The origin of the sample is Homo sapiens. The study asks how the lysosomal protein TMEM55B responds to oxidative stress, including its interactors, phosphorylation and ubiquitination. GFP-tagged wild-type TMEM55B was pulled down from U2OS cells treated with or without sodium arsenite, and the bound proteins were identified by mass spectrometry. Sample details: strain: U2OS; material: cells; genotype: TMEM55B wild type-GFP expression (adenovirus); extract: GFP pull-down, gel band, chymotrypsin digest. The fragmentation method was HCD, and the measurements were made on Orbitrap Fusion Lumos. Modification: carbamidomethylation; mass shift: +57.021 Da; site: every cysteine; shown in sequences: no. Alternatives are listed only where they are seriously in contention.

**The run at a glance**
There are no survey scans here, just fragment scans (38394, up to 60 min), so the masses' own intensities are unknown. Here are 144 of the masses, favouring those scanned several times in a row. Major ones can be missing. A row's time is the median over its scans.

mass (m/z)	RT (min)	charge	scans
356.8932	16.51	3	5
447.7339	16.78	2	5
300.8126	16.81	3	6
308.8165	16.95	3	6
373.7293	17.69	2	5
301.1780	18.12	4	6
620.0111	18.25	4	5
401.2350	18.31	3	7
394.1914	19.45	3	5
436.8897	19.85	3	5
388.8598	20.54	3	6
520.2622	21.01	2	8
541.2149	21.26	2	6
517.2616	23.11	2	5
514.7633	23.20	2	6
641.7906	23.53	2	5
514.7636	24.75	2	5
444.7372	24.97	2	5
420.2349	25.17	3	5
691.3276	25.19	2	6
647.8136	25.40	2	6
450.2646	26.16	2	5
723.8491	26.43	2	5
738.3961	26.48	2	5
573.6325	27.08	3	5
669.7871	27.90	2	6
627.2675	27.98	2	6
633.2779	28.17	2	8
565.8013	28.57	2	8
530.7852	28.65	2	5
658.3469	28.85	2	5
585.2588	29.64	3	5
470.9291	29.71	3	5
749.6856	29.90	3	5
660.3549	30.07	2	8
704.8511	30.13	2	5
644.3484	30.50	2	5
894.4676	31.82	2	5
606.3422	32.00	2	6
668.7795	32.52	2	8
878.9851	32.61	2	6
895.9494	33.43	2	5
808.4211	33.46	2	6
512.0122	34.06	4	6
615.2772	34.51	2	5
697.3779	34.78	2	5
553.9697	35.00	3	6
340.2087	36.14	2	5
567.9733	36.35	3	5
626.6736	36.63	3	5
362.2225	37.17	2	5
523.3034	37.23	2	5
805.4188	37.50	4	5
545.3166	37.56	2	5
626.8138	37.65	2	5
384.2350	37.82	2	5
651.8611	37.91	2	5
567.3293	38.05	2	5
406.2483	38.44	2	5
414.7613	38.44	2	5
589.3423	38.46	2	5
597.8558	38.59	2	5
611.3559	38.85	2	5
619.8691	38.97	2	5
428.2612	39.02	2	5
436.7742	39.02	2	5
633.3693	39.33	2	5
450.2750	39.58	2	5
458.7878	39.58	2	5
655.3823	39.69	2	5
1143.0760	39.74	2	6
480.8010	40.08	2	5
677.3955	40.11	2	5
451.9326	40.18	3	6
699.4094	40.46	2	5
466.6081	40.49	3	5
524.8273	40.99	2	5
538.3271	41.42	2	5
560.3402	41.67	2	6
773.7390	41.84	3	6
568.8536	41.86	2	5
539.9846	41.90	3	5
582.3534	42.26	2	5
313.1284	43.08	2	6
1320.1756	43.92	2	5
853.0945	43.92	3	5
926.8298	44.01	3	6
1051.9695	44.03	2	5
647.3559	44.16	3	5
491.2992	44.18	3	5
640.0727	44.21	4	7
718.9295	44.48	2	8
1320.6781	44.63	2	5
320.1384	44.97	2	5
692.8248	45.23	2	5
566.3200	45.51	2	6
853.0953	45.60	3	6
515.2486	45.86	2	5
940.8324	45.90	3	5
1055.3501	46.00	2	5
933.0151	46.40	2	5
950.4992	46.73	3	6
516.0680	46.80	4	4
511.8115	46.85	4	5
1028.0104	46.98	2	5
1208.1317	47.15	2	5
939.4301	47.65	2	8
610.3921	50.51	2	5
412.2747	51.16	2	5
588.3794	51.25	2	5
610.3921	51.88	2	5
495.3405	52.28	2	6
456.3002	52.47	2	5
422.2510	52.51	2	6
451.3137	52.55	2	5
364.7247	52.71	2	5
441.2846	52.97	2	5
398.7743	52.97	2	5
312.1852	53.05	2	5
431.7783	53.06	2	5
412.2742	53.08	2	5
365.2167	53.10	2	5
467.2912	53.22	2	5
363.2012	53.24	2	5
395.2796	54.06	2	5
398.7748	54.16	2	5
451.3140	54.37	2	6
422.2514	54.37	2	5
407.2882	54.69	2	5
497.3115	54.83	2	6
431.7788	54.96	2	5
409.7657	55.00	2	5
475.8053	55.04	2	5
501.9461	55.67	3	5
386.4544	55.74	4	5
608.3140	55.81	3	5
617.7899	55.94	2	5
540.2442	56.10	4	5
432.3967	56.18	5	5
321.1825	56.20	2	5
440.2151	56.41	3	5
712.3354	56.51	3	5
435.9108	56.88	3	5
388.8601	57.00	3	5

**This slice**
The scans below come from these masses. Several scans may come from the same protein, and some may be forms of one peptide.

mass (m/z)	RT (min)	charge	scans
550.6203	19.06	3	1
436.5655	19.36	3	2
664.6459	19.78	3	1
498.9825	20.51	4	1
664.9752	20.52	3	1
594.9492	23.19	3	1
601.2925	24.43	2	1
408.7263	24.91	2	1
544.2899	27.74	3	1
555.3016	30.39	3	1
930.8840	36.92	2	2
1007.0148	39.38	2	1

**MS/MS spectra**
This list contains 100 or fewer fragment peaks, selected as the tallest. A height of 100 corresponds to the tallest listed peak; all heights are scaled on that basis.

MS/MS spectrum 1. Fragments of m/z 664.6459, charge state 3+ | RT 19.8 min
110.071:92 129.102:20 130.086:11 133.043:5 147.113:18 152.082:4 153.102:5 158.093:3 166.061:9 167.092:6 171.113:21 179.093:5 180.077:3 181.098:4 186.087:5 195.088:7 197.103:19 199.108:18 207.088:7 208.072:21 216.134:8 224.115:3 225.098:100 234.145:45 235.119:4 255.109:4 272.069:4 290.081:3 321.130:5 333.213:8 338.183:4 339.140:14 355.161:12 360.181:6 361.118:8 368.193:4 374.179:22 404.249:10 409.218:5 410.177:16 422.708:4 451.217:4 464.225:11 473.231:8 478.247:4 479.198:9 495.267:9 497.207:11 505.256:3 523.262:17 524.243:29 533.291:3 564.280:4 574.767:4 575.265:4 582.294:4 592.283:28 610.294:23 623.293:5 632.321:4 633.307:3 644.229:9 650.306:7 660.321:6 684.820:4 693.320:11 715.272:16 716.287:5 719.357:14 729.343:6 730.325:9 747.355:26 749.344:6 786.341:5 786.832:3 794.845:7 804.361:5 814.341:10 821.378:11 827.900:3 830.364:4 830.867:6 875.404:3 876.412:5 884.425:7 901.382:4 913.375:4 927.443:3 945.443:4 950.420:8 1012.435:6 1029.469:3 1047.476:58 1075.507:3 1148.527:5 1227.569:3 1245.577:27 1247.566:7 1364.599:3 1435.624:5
Potential peptides:
1) SHNASLHPTPEQCEAVSK 99%
Protein: E3 ubiquitin-protein ligase RNF213 (RNF213, Q63HN8)
Marked peaks: 110.07 -> imm(H) | 129.10 -> y1-H2O | 130.09 -> y1-NH3 | 133.04 -> imm(C(cam)) | 147.11 -> y1 | 158.09 -> NA-CO internal | 171.11 -> AV internal | 181.10 -> PT-H2O internal | 186.09 -> NA internal | 197.10 -> a2 | 199.11 -> PT internal | 207.09 -> b2-H2O | 216.13 -> y2-H2O | 225.10 -> b2 | 234.15 -> y2 | 235.12 -> HP internal | 272.07 -> CE-H2O internal | 290.08 -> CE internal | 321.13 -> b3-H2O | 333.21 -> y3 | 338.18 -> SLH internal | 339.14 -> b3 | 355.16 -> PEQ internal | 361.12 -> CEA internal | 374.18 -> b7^2 | 404.25 -> y4 | 409.22 -> ASLH internal | 410.18 -> b4 | 422.71 -> b8^2 | 464.23 -> b9-H2O^2 | 473.23 -> b9^2 | 479.20 -> b5-H2O | 497.21 -> b5 | 524.24 -> y9^2 | 533.29 -> y5 | 574.77 -> y10^2 | 575.27 -> y10^2+i | 592.28 -> b6-H2O | 610.29 -> b6 | 623.29 -> y11^2 | 650.31 -> b12^2 | 693.32 -> y6 | 715.27 -> PEQCEA internal | 719.36 -> a7 | 729.34 -> b7-H2O | 730.33 -> b13^2 | 747.36 -> b7 | 786.34 -> b14-NH3^2 | 794.85 -> b14^2 | 804.36 -> y7-NH3 | 821.38 -> y7 | 830.36 -> b15^2 | 830.87 -> b15^2+i | 875.40 -> y16-H2O^2 | 884.43 -> y16^2 | 927.44 -> b9-H2O | 945.44 -> b9 | 950.42 -> y8 | 1029.47 -> y9-H2O | 1047.48 -> y9 | 1148.53 -> y10 | 1227.57 -> y11-H2O | 1245.58 -> y11

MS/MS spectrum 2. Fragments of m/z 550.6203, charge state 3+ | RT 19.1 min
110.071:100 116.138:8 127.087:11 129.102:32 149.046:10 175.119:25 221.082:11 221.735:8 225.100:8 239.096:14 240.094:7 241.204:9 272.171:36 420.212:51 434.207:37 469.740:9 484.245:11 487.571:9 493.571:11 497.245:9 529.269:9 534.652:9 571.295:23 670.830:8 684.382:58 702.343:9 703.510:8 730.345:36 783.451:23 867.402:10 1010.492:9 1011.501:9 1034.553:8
Potential peptides:
1) ADRTQTGHVLGNPQR 90%
Protein: E3 ubiquitin-protein ligase RNF213 (RNF213, Q63HN8)
Marked peaks: 110.07 -> imm(H) | 175.12 -> y1 | 434.21 -> b8^2 | 497.25 -> y4-NH3 | 571.30 -> y5 | 684.38 -> y6 | 730.35 -> b7 | 783.45 -> y7 | 867.40 -> b8

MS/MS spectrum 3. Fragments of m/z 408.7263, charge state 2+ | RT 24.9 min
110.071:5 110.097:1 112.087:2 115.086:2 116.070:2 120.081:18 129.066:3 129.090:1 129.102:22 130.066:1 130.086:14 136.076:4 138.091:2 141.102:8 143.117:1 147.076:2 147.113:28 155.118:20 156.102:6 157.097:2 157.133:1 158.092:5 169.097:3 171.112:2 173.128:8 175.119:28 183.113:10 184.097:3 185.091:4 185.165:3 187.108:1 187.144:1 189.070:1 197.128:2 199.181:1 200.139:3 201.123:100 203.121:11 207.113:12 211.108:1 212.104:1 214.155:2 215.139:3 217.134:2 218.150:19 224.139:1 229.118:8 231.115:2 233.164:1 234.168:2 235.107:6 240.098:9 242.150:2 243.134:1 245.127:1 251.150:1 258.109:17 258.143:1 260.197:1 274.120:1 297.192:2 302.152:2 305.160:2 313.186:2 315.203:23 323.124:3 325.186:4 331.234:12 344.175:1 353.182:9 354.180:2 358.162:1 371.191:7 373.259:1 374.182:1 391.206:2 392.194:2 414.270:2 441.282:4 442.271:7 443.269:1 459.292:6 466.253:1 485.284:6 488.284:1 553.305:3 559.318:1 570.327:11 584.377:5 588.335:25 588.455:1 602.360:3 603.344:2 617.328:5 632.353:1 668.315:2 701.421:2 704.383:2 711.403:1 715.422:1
Potential peptides:
1) DLEQLAK 98%
Protein: E3 ubiquitin-protein ligase RNF213 (RNF213, Q63HN8) (or a close relative)
Marked peaks: 129.10 -> y1-H2O | 130.09 -> y1-NH3 | 147.11 -> y1 | 200.14 -> y2-H2O | 201.12 -> a2 | 211.11 -> b2-H2O | 218.15 -> y2 | 229.12 -> b2 | 313.19 -> QLA internal | 331.23 -> y3 | 353.18 -> LEQ-H2O internal | 358.16 -> b3 | 371.19 -> LEQ internal | 441.28 -> y4-H2O | 459.29 -> y4 | 570.33 -> y5-H2O | 588.34 -> y5 | 701.42 -> y6
Apparently also in the isolation window: VMGLVPAK (2+, m/z 407.75): 231.12 -> b2 | 315.20 -> y3 | 414.27 -> y4 | 584.38 -> y6 | 715.42 -> y7

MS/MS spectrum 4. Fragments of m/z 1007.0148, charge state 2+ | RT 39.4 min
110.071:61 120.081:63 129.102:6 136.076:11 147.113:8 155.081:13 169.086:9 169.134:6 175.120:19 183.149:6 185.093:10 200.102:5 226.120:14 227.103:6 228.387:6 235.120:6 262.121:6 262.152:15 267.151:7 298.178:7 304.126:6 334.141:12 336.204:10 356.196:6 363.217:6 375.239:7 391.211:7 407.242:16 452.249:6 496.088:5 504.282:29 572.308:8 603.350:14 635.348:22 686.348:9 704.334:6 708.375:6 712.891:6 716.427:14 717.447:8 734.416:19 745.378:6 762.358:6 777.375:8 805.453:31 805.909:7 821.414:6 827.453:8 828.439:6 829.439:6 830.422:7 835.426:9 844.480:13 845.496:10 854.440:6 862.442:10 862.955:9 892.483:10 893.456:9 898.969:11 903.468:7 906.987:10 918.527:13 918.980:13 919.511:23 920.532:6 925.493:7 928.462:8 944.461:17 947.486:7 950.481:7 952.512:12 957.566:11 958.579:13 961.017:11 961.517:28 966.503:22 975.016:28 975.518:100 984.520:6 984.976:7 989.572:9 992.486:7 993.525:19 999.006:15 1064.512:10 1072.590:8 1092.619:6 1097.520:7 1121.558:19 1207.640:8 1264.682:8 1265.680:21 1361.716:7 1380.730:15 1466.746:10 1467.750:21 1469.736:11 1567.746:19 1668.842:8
Potential peptides:
1) KYDPELSSRQFGVELSR as its M+2 isotope 75%
2) none of these 25%
Protein: Unconventional myosin-IXa (MYO9A, B2RTY4), if the peptide is right
Marked peaks: 120.08 -> imm(F) | 136.08 -> imm(Y) | 175.12 -> y1 | 262.15 -> y2 | 375.24 -> y3 | 504.28 -> y4 | 603.35 -> y5 | 745.38 -> b13-H2O^2 | 918.98 -> b16^2 | 1265.68 -> y11 | 1361.72 -> y12-NH3

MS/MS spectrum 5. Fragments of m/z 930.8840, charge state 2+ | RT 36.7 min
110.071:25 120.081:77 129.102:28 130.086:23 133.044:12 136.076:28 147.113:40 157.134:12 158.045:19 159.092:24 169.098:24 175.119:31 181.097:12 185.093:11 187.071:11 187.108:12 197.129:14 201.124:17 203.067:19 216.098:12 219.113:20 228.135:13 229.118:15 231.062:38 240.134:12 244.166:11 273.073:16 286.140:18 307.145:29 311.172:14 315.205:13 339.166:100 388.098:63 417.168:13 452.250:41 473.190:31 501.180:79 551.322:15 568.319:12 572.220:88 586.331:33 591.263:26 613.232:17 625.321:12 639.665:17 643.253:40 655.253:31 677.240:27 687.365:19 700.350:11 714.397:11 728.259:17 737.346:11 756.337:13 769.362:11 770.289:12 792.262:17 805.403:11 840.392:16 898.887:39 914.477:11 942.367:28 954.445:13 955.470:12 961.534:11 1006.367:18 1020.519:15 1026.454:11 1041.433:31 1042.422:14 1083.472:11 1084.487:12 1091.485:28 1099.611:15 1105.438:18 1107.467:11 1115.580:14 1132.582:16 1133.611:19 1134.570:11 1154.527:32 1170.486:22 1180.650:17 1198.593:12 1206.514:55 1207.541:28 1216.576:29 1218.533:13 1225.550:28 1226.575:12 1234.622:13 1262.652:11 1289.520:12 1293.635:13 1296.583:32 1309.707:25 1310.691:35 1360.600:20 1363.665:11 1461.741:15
Potential peptides: no peptide assigned

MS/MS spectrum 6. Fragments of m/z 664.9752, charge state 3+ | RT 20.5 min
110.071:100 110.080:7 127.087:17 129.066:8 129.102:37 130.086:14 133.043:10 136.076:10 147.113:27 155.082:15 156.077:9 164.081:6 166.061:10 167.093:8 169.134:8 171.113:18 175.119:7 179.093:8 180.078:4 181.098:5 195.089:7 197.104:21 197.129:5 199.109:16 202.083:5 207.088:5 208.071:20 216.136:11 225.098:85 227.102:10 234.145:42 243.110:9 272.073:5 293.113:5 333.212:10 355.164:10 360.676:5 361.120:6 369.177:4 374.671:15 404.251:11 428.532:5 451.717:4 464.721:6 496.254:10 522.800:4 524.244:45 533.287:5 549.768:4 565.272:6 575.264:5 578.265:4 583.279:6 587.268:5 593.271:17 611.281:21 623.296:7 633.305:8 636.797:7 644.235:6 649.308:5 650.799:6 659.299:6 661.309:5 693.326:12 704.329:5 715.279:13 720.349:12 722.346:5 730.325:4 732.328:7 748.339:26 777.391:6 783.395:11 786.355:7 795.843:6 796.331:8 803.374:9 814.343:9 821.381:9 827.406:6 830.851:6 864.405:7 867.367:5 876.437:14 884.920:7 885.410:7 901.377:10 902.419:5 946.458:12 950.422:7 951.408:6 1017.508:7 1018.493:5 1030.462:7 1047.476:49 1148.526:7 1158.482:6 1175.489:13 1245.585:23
Compared with scan 1, this peptide measures about 0.99 Da heavier. Shared peaks include scan 1's y6, y7, y8, y9, y9^2, y10, y11 and y11^2. Shifted by that mass, divided by the ion's charge: scan 1's b6 to 611.28, b7 to 748.34, b7^2 to 374.67, b12^2 to 650.80, b15^2 to 830.85.
Potential peptides:
1) SHN(deam)ASLHPTPEQCEAVSK 95%
Protein: E3 ubiquitin-protein ligase RNF213 (RNF213, Q63HN8)
Marked peaks: 110.07 -> imm(H) | 129.10 -> y1-H2O | 130.09 -> y1-NH3 | 133.04 -> imm(C(cam)) | 147.11 -> y1 | 171.11 -> AV internal | 181.10 -> PT-H2O internal | 197.10 -> a2 | 199.11 -> PT internal | 207.09 -> b2-H2O | 216.14 -> y2-H2O | 225.10 -> b2 | 227.10 -> PE internal | 234.15 -> y2 | 333.21 -> y3 | 355.16 -> PEQ internal | 361.12 -> CEA internal | 374.67 -> b7^2 | 404.25 -> y4 | 464.72 -> b9-H2O^2 | 524.24 -> y9^2 | 533.29 -> y5 | 578.27 -> b11-NH3^2 | 593.27 -> b6-H2O | 611.28 -> b6 | 623.30 -> y11^2 | 644.24 -> PEQCE internal | 650.80 -> b12^2 | 659.30 -> p-NH3^3 | 693.33 -> y6 | 730.33 -> b7-H2O | 748.34 -> b7 | 803.37 -> y7-H2O | 821.38 -> y7 | 827.41 -> y15^2 | 830.85 -> b15^2 | 884.92 -> y16^2 | 950.42 -> y8 | 1030.46 -> y9-NH3 | 1047.48 -> y9 | 1148.53 -> y10 | 1245.59 -> y11

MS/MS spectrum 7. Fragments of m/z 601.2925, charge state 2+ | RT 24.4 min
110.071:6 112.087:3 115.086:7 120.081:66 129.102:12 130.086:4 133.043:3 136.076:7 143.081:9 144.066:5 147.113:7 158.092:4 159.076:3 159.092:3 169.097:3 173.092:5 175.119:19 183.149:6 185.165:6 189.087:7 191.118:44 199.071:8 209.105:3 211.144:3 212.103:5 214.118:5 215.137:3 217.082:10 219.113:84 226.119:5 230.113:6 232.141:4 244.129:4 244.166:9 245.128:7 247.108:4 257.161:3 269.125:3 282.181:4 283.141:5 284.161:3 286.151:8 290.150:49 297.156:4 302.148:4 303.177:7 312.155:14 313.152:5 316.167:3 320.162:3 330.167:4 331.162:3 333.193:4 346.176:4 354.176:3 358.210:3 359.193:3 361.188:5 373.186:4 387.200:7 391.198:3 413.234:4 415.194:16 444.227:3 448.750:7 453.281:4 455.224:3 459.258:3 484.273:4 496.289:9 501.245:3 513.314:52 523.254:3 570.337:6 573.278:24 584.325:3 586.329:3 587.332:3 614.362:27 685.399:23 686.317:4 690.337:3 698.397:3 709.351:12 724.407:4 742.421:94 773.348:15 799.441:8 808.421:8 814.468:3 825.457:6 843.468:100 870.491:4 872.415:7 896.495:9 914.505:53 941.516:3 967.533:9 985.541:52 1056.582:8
Potential peptides:
1) DTLVSYM(ox)QTK 90%
Protein: E3 ubiquitin-protein ligase RNF213 (RNF213, Q63HN8)
Marked peaks: 129.10 -> y1-H2O | 130.09 -> y1-NH3 | 136.08 -> imm(Y) | 147.11 -> y1 | 189.09 -> a2 | 199.07 -> b2-H2O | 217.08 -> b2 | 312.16 -> b3-H2O | 330.17 -> b3 | 358.21 -> y3-H2O | 359.19 -> y3-NH3 | 459.26 -> y4-CH4SO | 523.25 -> y4 | 686.32 -> y5 | 709.35 -> y6-CH4SO | 773.35 -> y6 | 808.42 -> y7-CH4SO | 872.42 -> y7

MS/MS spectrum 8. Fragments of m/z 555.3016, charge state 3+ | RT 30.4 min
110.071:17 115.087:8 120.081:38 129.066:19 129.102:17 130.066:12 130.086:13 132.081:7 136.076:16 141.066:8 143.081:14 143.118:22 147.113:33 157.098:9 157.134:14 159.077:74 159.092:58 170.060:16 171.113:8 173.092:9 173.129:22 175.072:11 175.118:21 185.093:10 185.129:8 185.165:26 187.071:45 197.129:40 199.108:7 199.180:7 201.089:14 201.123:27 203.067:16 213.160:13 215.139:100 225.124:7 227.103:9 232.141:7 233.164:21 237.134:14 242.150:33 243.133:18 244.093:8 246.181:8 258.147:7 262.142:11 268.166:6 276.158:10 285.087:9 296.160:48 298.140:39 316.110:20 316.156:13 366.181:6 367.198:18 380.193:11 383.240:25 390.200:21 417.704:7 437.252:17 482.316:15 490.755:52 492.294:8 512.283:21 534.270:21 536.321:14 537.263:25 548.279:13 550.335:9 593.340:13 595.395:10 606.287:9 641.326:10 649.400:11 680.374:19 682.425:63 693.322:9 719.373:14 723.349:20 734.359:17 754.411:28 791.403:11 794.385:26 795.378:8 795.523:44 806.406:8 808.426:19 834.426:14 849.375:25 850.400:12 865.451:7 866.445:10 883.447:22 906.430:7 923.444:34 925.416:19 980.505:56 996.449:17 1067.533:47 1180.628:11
Potential peptides:
1) EIAAVISPELEHLDK 99%
Protein: E3 ubiquitin-protein ligase RNF213 (RNF213, Q63HN8)
Marked peaks: 110.07 -> imm(H) | 129.10 -> y1-H2O | 130.09 -> y1-NH3 | 147.11 -> y1 | 215.14 -> a2 | 225.12 -> b2-H2O | 242.15 -> AAV internal | 243.13 -> b2 | 262.14 -> y2 | 296.16 -> b3-H2O | 367.20 -> b4-H2O | 380.19 -> LEH internal | 490.76 -> y8^2 | 512.28 -> y4 | 534.27 -> y9^2 | 606.29 -> PELEH internal | 641.33 -> y5 | 719.37 -> PELEHL internal | 754.41 -> y6 | 865.45 -> y7-H2O | 883.45 -> y7 | 980.51 -> y8 | 1067.53 -> y9 | 1180.63 -> y10
Apparently also in the isolation window: WDQSTFIGR (2+, m/z 555.27): 175.12 -> y1 | 232.14 -> y2 | 492.29 -> y4 | 593.34 -> y5 | 680.37 -> y6 | 808.43 -> y7

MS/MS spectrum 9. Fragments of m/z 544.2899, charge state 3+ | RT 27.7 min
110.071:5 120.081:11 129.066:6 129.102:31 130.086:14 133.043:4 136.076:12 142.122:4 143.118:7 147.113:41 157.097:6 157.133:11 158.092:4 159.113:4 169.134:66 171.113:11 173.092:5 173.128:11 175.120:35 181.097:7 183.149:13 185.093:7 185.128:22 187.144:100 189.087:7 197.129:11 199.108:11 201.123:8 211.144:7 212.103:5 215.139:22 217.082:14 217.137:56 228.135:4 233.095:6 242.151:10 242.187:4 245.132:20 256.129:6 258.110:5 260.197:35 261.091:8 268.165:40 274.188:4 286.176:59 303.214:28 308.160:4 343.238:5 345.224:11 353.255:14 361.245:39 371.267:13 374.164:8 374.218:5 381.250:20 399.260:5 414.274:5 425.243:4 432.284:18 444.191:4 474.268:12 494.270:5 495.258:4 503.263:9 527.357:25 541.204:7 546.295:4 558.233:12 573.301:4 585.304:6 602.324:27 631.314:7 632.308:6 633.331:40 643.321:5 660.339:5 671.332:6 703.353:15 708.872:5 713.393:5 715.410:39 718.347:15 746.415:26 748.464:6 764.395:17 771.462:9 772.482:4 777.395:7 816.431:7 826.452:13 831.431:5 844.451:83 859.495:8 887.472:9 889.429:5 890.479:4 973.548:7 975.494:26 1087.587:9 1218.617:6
Potential peptides:
1) TLPTMNNLISQDKR 99%
Protein: E3 ubiquitin-protein ligase RNF213 (RNF213, Q63HN8)
Marked peaks: 158.09 -> y1-NH3 | 175.12 -> y1 | 187.14 -> a2 | 197.13 -> b2-H2O | 215.14 -> b2 | 303.21 -> y2 | 308.16 -> y5-H2O^2 | 444.19 -> PTMN internal | 546.30 -> y4 | 558.23 -> PTMNN internal | 633.33 -> y5 | 660.34 -> y11^2 | 708.87 -> y12^2 | 746.42 -> y6 | 859.50 -> y7 | 973.55 -> y8 | 1087.59 -> y9 | 1218.62 -> y10
Apparently also in the isolation window: LMELQEAVR (2+, m/z 544.79): 245.13 -> b2 | 274.19 -> y2 | 345.22 -> y3 | 474.27 -> y4 | 602.32 -> y5 | 715.41 -> y6 | 844.45 -> y7 | 975.49 -> y8

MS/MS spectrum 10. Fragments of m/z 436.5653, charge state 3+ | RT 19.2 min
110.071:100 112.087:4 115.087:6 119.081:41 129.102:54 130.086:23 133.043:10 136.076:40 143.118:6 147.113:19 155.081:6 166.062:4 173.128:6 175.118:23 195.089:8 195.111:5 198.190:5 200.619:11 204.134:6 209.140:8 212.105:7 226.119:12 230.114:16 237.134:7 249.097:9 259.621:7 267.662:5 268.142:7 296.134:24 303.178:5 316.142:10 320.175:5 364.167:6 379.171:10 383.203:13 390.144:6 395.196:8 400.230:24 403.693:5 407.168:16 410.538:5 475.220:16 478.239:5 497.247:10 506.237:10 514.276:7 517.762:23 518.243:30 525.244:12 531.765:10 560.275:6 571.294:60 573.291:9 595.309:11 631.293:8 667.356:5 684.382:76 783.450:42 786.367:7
Relative to scan 2, this peptide measures about 342.16 Da lighter. Shared peaks include that scan's y1, y5, y6 and y7. Moved by the same mass: that scan's b8 to 525.24 (b5 here).
Potential peptides:
1) TQTGHVLGNPQR 99%
Protein: E3 ubiquitin-protein ligase RNF213 (RNF213, Q63HN8)
Marked peaks: 110.07 -> imm(H) | 112.09 -> imm(R-NH3) | 175.12 -> y1 | 195.09 -> GH internal | 200.62 -> y3^2 | 209.14 -> HV-CO internal | 212.11 -> b2-H2O | 226.12 -> PQ internal | 230.11 -> b2 | 237.13 -> HV internal | 296.13 -> TGH internal | 303.18 -> y2 | 383.20 -> y3-NH3 | 400.23 -> y3 | 497.25 -> y4-NH3 | 514.28 -> y4 | 525.24 -> b5 | 571.29 -> y5 | 595.31 -> y11-NH3^2 | 667.36 -> y6-NH3 | 684.38 -> y6 | 783.45 -> y7

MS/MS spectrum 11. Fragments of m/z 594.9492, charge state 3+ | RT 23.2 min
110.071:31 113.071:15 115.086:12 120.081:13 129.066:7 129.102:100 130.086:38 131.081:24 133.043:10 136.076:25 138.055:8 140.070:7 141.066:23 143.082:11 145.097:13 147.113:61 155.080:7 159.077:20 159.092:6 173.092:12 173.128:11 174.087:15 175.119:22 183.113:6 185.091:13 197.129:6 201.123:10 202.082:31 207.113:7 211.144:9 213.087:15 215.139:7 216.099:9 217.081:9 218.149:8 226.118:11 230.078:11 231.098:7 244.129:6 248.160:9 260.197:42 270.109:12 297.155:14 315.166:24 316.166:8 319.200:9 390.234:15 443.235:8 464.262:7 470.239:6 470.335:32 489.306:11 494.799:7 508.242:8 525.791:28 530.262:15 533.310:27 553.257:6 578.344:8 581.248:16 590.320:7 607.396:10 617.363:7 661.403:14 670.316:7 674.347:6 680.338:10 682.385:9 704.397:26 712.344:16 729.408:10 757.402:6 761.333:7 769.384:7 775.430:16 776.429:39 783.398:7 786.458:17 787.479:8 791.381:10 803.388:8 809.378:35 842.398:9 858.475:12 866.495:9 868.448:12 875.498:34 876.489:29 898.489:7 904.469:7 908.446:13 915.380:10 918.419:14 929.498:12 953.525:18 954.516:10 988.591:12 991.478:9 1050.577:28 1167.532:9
Potential peptides:
1) GTETDNDPSCVHPIIK 99%
Protein: Protein PHTF1 (PHTF1, Q9UMS5)
Marked peaks: 110.07 -> imm(H) | 129.10 -> y1-H2O | 130.09 -> y1-NH3 | 131.08 -> a2 | 133.04 -> imm(C(cam)) | 141.07 -> b2-H2O | 147.11 -> y1 | 159.08 -> b2 | 260.20 -> y2 | 270.11 -> b3-H2O | 470.34 -> y4 | 525.79 -> y9^2 | 581.25 -> PSCVH internal | 607.40 -> y5 | 866.50 -> y7 | 953.53 -> y8 | 1050.58 -> y9
Apparently also in the isolation window: AALAHSEEVTASQVAATK (3+, m/z 595.31): 143.08 -> b2 | 248.16 -> y2 | 319.20 -> y3 | 390.23 -> y4 | 464.26 -> b5 | 489.31 -> y5 | 617.36 -> y6 | 680.34 -> b7 | 704.40 -> y7 | 775.43 -> y8 | 809.38 -> b8 | 908.45 -> b9

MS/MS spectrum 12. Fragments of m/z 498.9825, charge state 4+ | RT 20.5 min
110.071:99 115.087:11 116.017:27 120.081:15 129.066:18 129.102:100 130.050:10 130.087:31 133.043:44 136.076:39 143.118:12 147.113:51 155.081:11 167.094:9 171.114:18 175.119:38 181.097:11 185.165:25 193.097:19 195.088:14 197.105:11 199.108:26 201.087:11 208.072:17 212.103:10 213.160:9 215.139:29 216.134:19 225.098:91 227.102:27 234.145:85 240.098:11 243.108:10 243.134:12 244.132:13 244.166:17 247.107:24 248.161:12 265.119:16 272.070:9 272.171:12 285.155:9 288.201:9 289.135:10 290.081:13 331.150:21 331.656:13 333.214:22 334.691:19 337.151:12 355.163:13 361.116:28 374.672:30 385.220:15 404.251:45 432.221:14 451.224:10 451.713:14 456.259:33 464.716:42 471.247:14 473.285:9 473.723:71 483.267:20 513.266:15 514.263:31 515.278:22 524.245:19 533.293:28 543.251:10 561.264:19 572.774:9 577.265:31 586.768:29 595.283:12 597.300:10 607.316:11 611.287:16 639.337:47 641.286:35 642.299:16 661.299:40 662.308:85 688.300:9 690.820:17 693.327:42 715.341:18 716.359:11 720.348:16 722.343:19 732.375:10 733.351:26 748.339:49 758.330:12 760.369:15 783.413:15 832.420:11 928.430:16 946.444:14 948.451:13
Same neutral mass as scan 6, at another charge and at about the same time. The peaks in common include scan 6's b7^2, y1, y2, y3, y4, y5, y6 and y9^2.
Potential peptides:
1) SHN(deam)ASLHPTPEQCEAVSK 90%
Protein: E3 ubiquitin-protein ligase RNF213 (RNF213, Q63HN8)
Marked peaks: 110.07 -> imm(H) | 129.10 -> y1-H2O | 130.09 -> y1-NH3 | 133.04 -> imm(C(cam)) | 147.11 -> y1 | 197.11 -> a2 | 216.13 -> y2-H2O | 225.10 -> b2 | 234.15 -> y2 | 333.21 -> y3 | 337.15 -> PEQ-H2O internal | 355.16 -> PEQ internal | 361.12 -> CEA internal | 374.67 -> b7^2 | 404.25 -> y4 | 464.72 -> b9-H2O^2 | 473.72 -> b9^2 | 515.28 -> y5-H2O | 524.25 -> y9^2 | 533.29 -> y5 | 586.77 -> b11^2 | 611.29 -> b6 | 693.33 -> y6 | 720.35 -> a7 | 748.34 -> b7 | 928.43 -> b9-H2O | 946.44 -> b9

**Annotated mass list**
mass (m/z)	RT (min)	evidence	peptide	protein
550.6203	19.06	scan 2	ADRTQTGHVLGNPQR	RNF213
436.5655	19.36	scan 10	TQTGHVLGNPQR	RNF213
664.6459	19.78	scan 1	SHNASLHPTPEQCEAVSK	RNF213
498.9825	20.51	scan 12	SHN(deam)ASLHPTPEQCEAVSK	RNF213
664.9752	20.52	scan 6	SHN(deam)ASLHPTPEQCEAVSK	RNF213
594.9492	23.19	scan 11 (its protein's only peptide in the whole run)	GTETDNDPSCVHPIIK	PHTF1 (rests on one peptide)
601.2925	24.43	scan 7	DTLVSYM(ox)QTK	RNF213
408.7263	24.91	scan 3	DLEQLAK	RNF213 (or a close relative)
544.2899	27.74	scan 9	TLPTMNNLISQDKR	RNF213
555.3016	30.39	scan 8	EIAAVISPELEHLDK	RNF213
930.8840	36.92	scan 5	unknown	-
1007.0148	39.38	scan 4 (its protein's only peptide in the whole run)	KYDPELSSRQFGVELSR as its M+2 isotope (uncertain)	MYO9A, if the peptide is right (rests on one peptide)

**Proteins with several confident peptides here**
- Scans 1, 2, 3, 6, 7, 8, 9, 10 and 12: 7 peptides of E3 ubiquitin-protein ligase RNF213 (RNF213, Q63HN8). These scans cover residues 4385-4402, 4550-4564, 4623-4629, 4680-4708 and 5160-5169 of its 5207 residues. 1 of the peptides could also come from a close relative.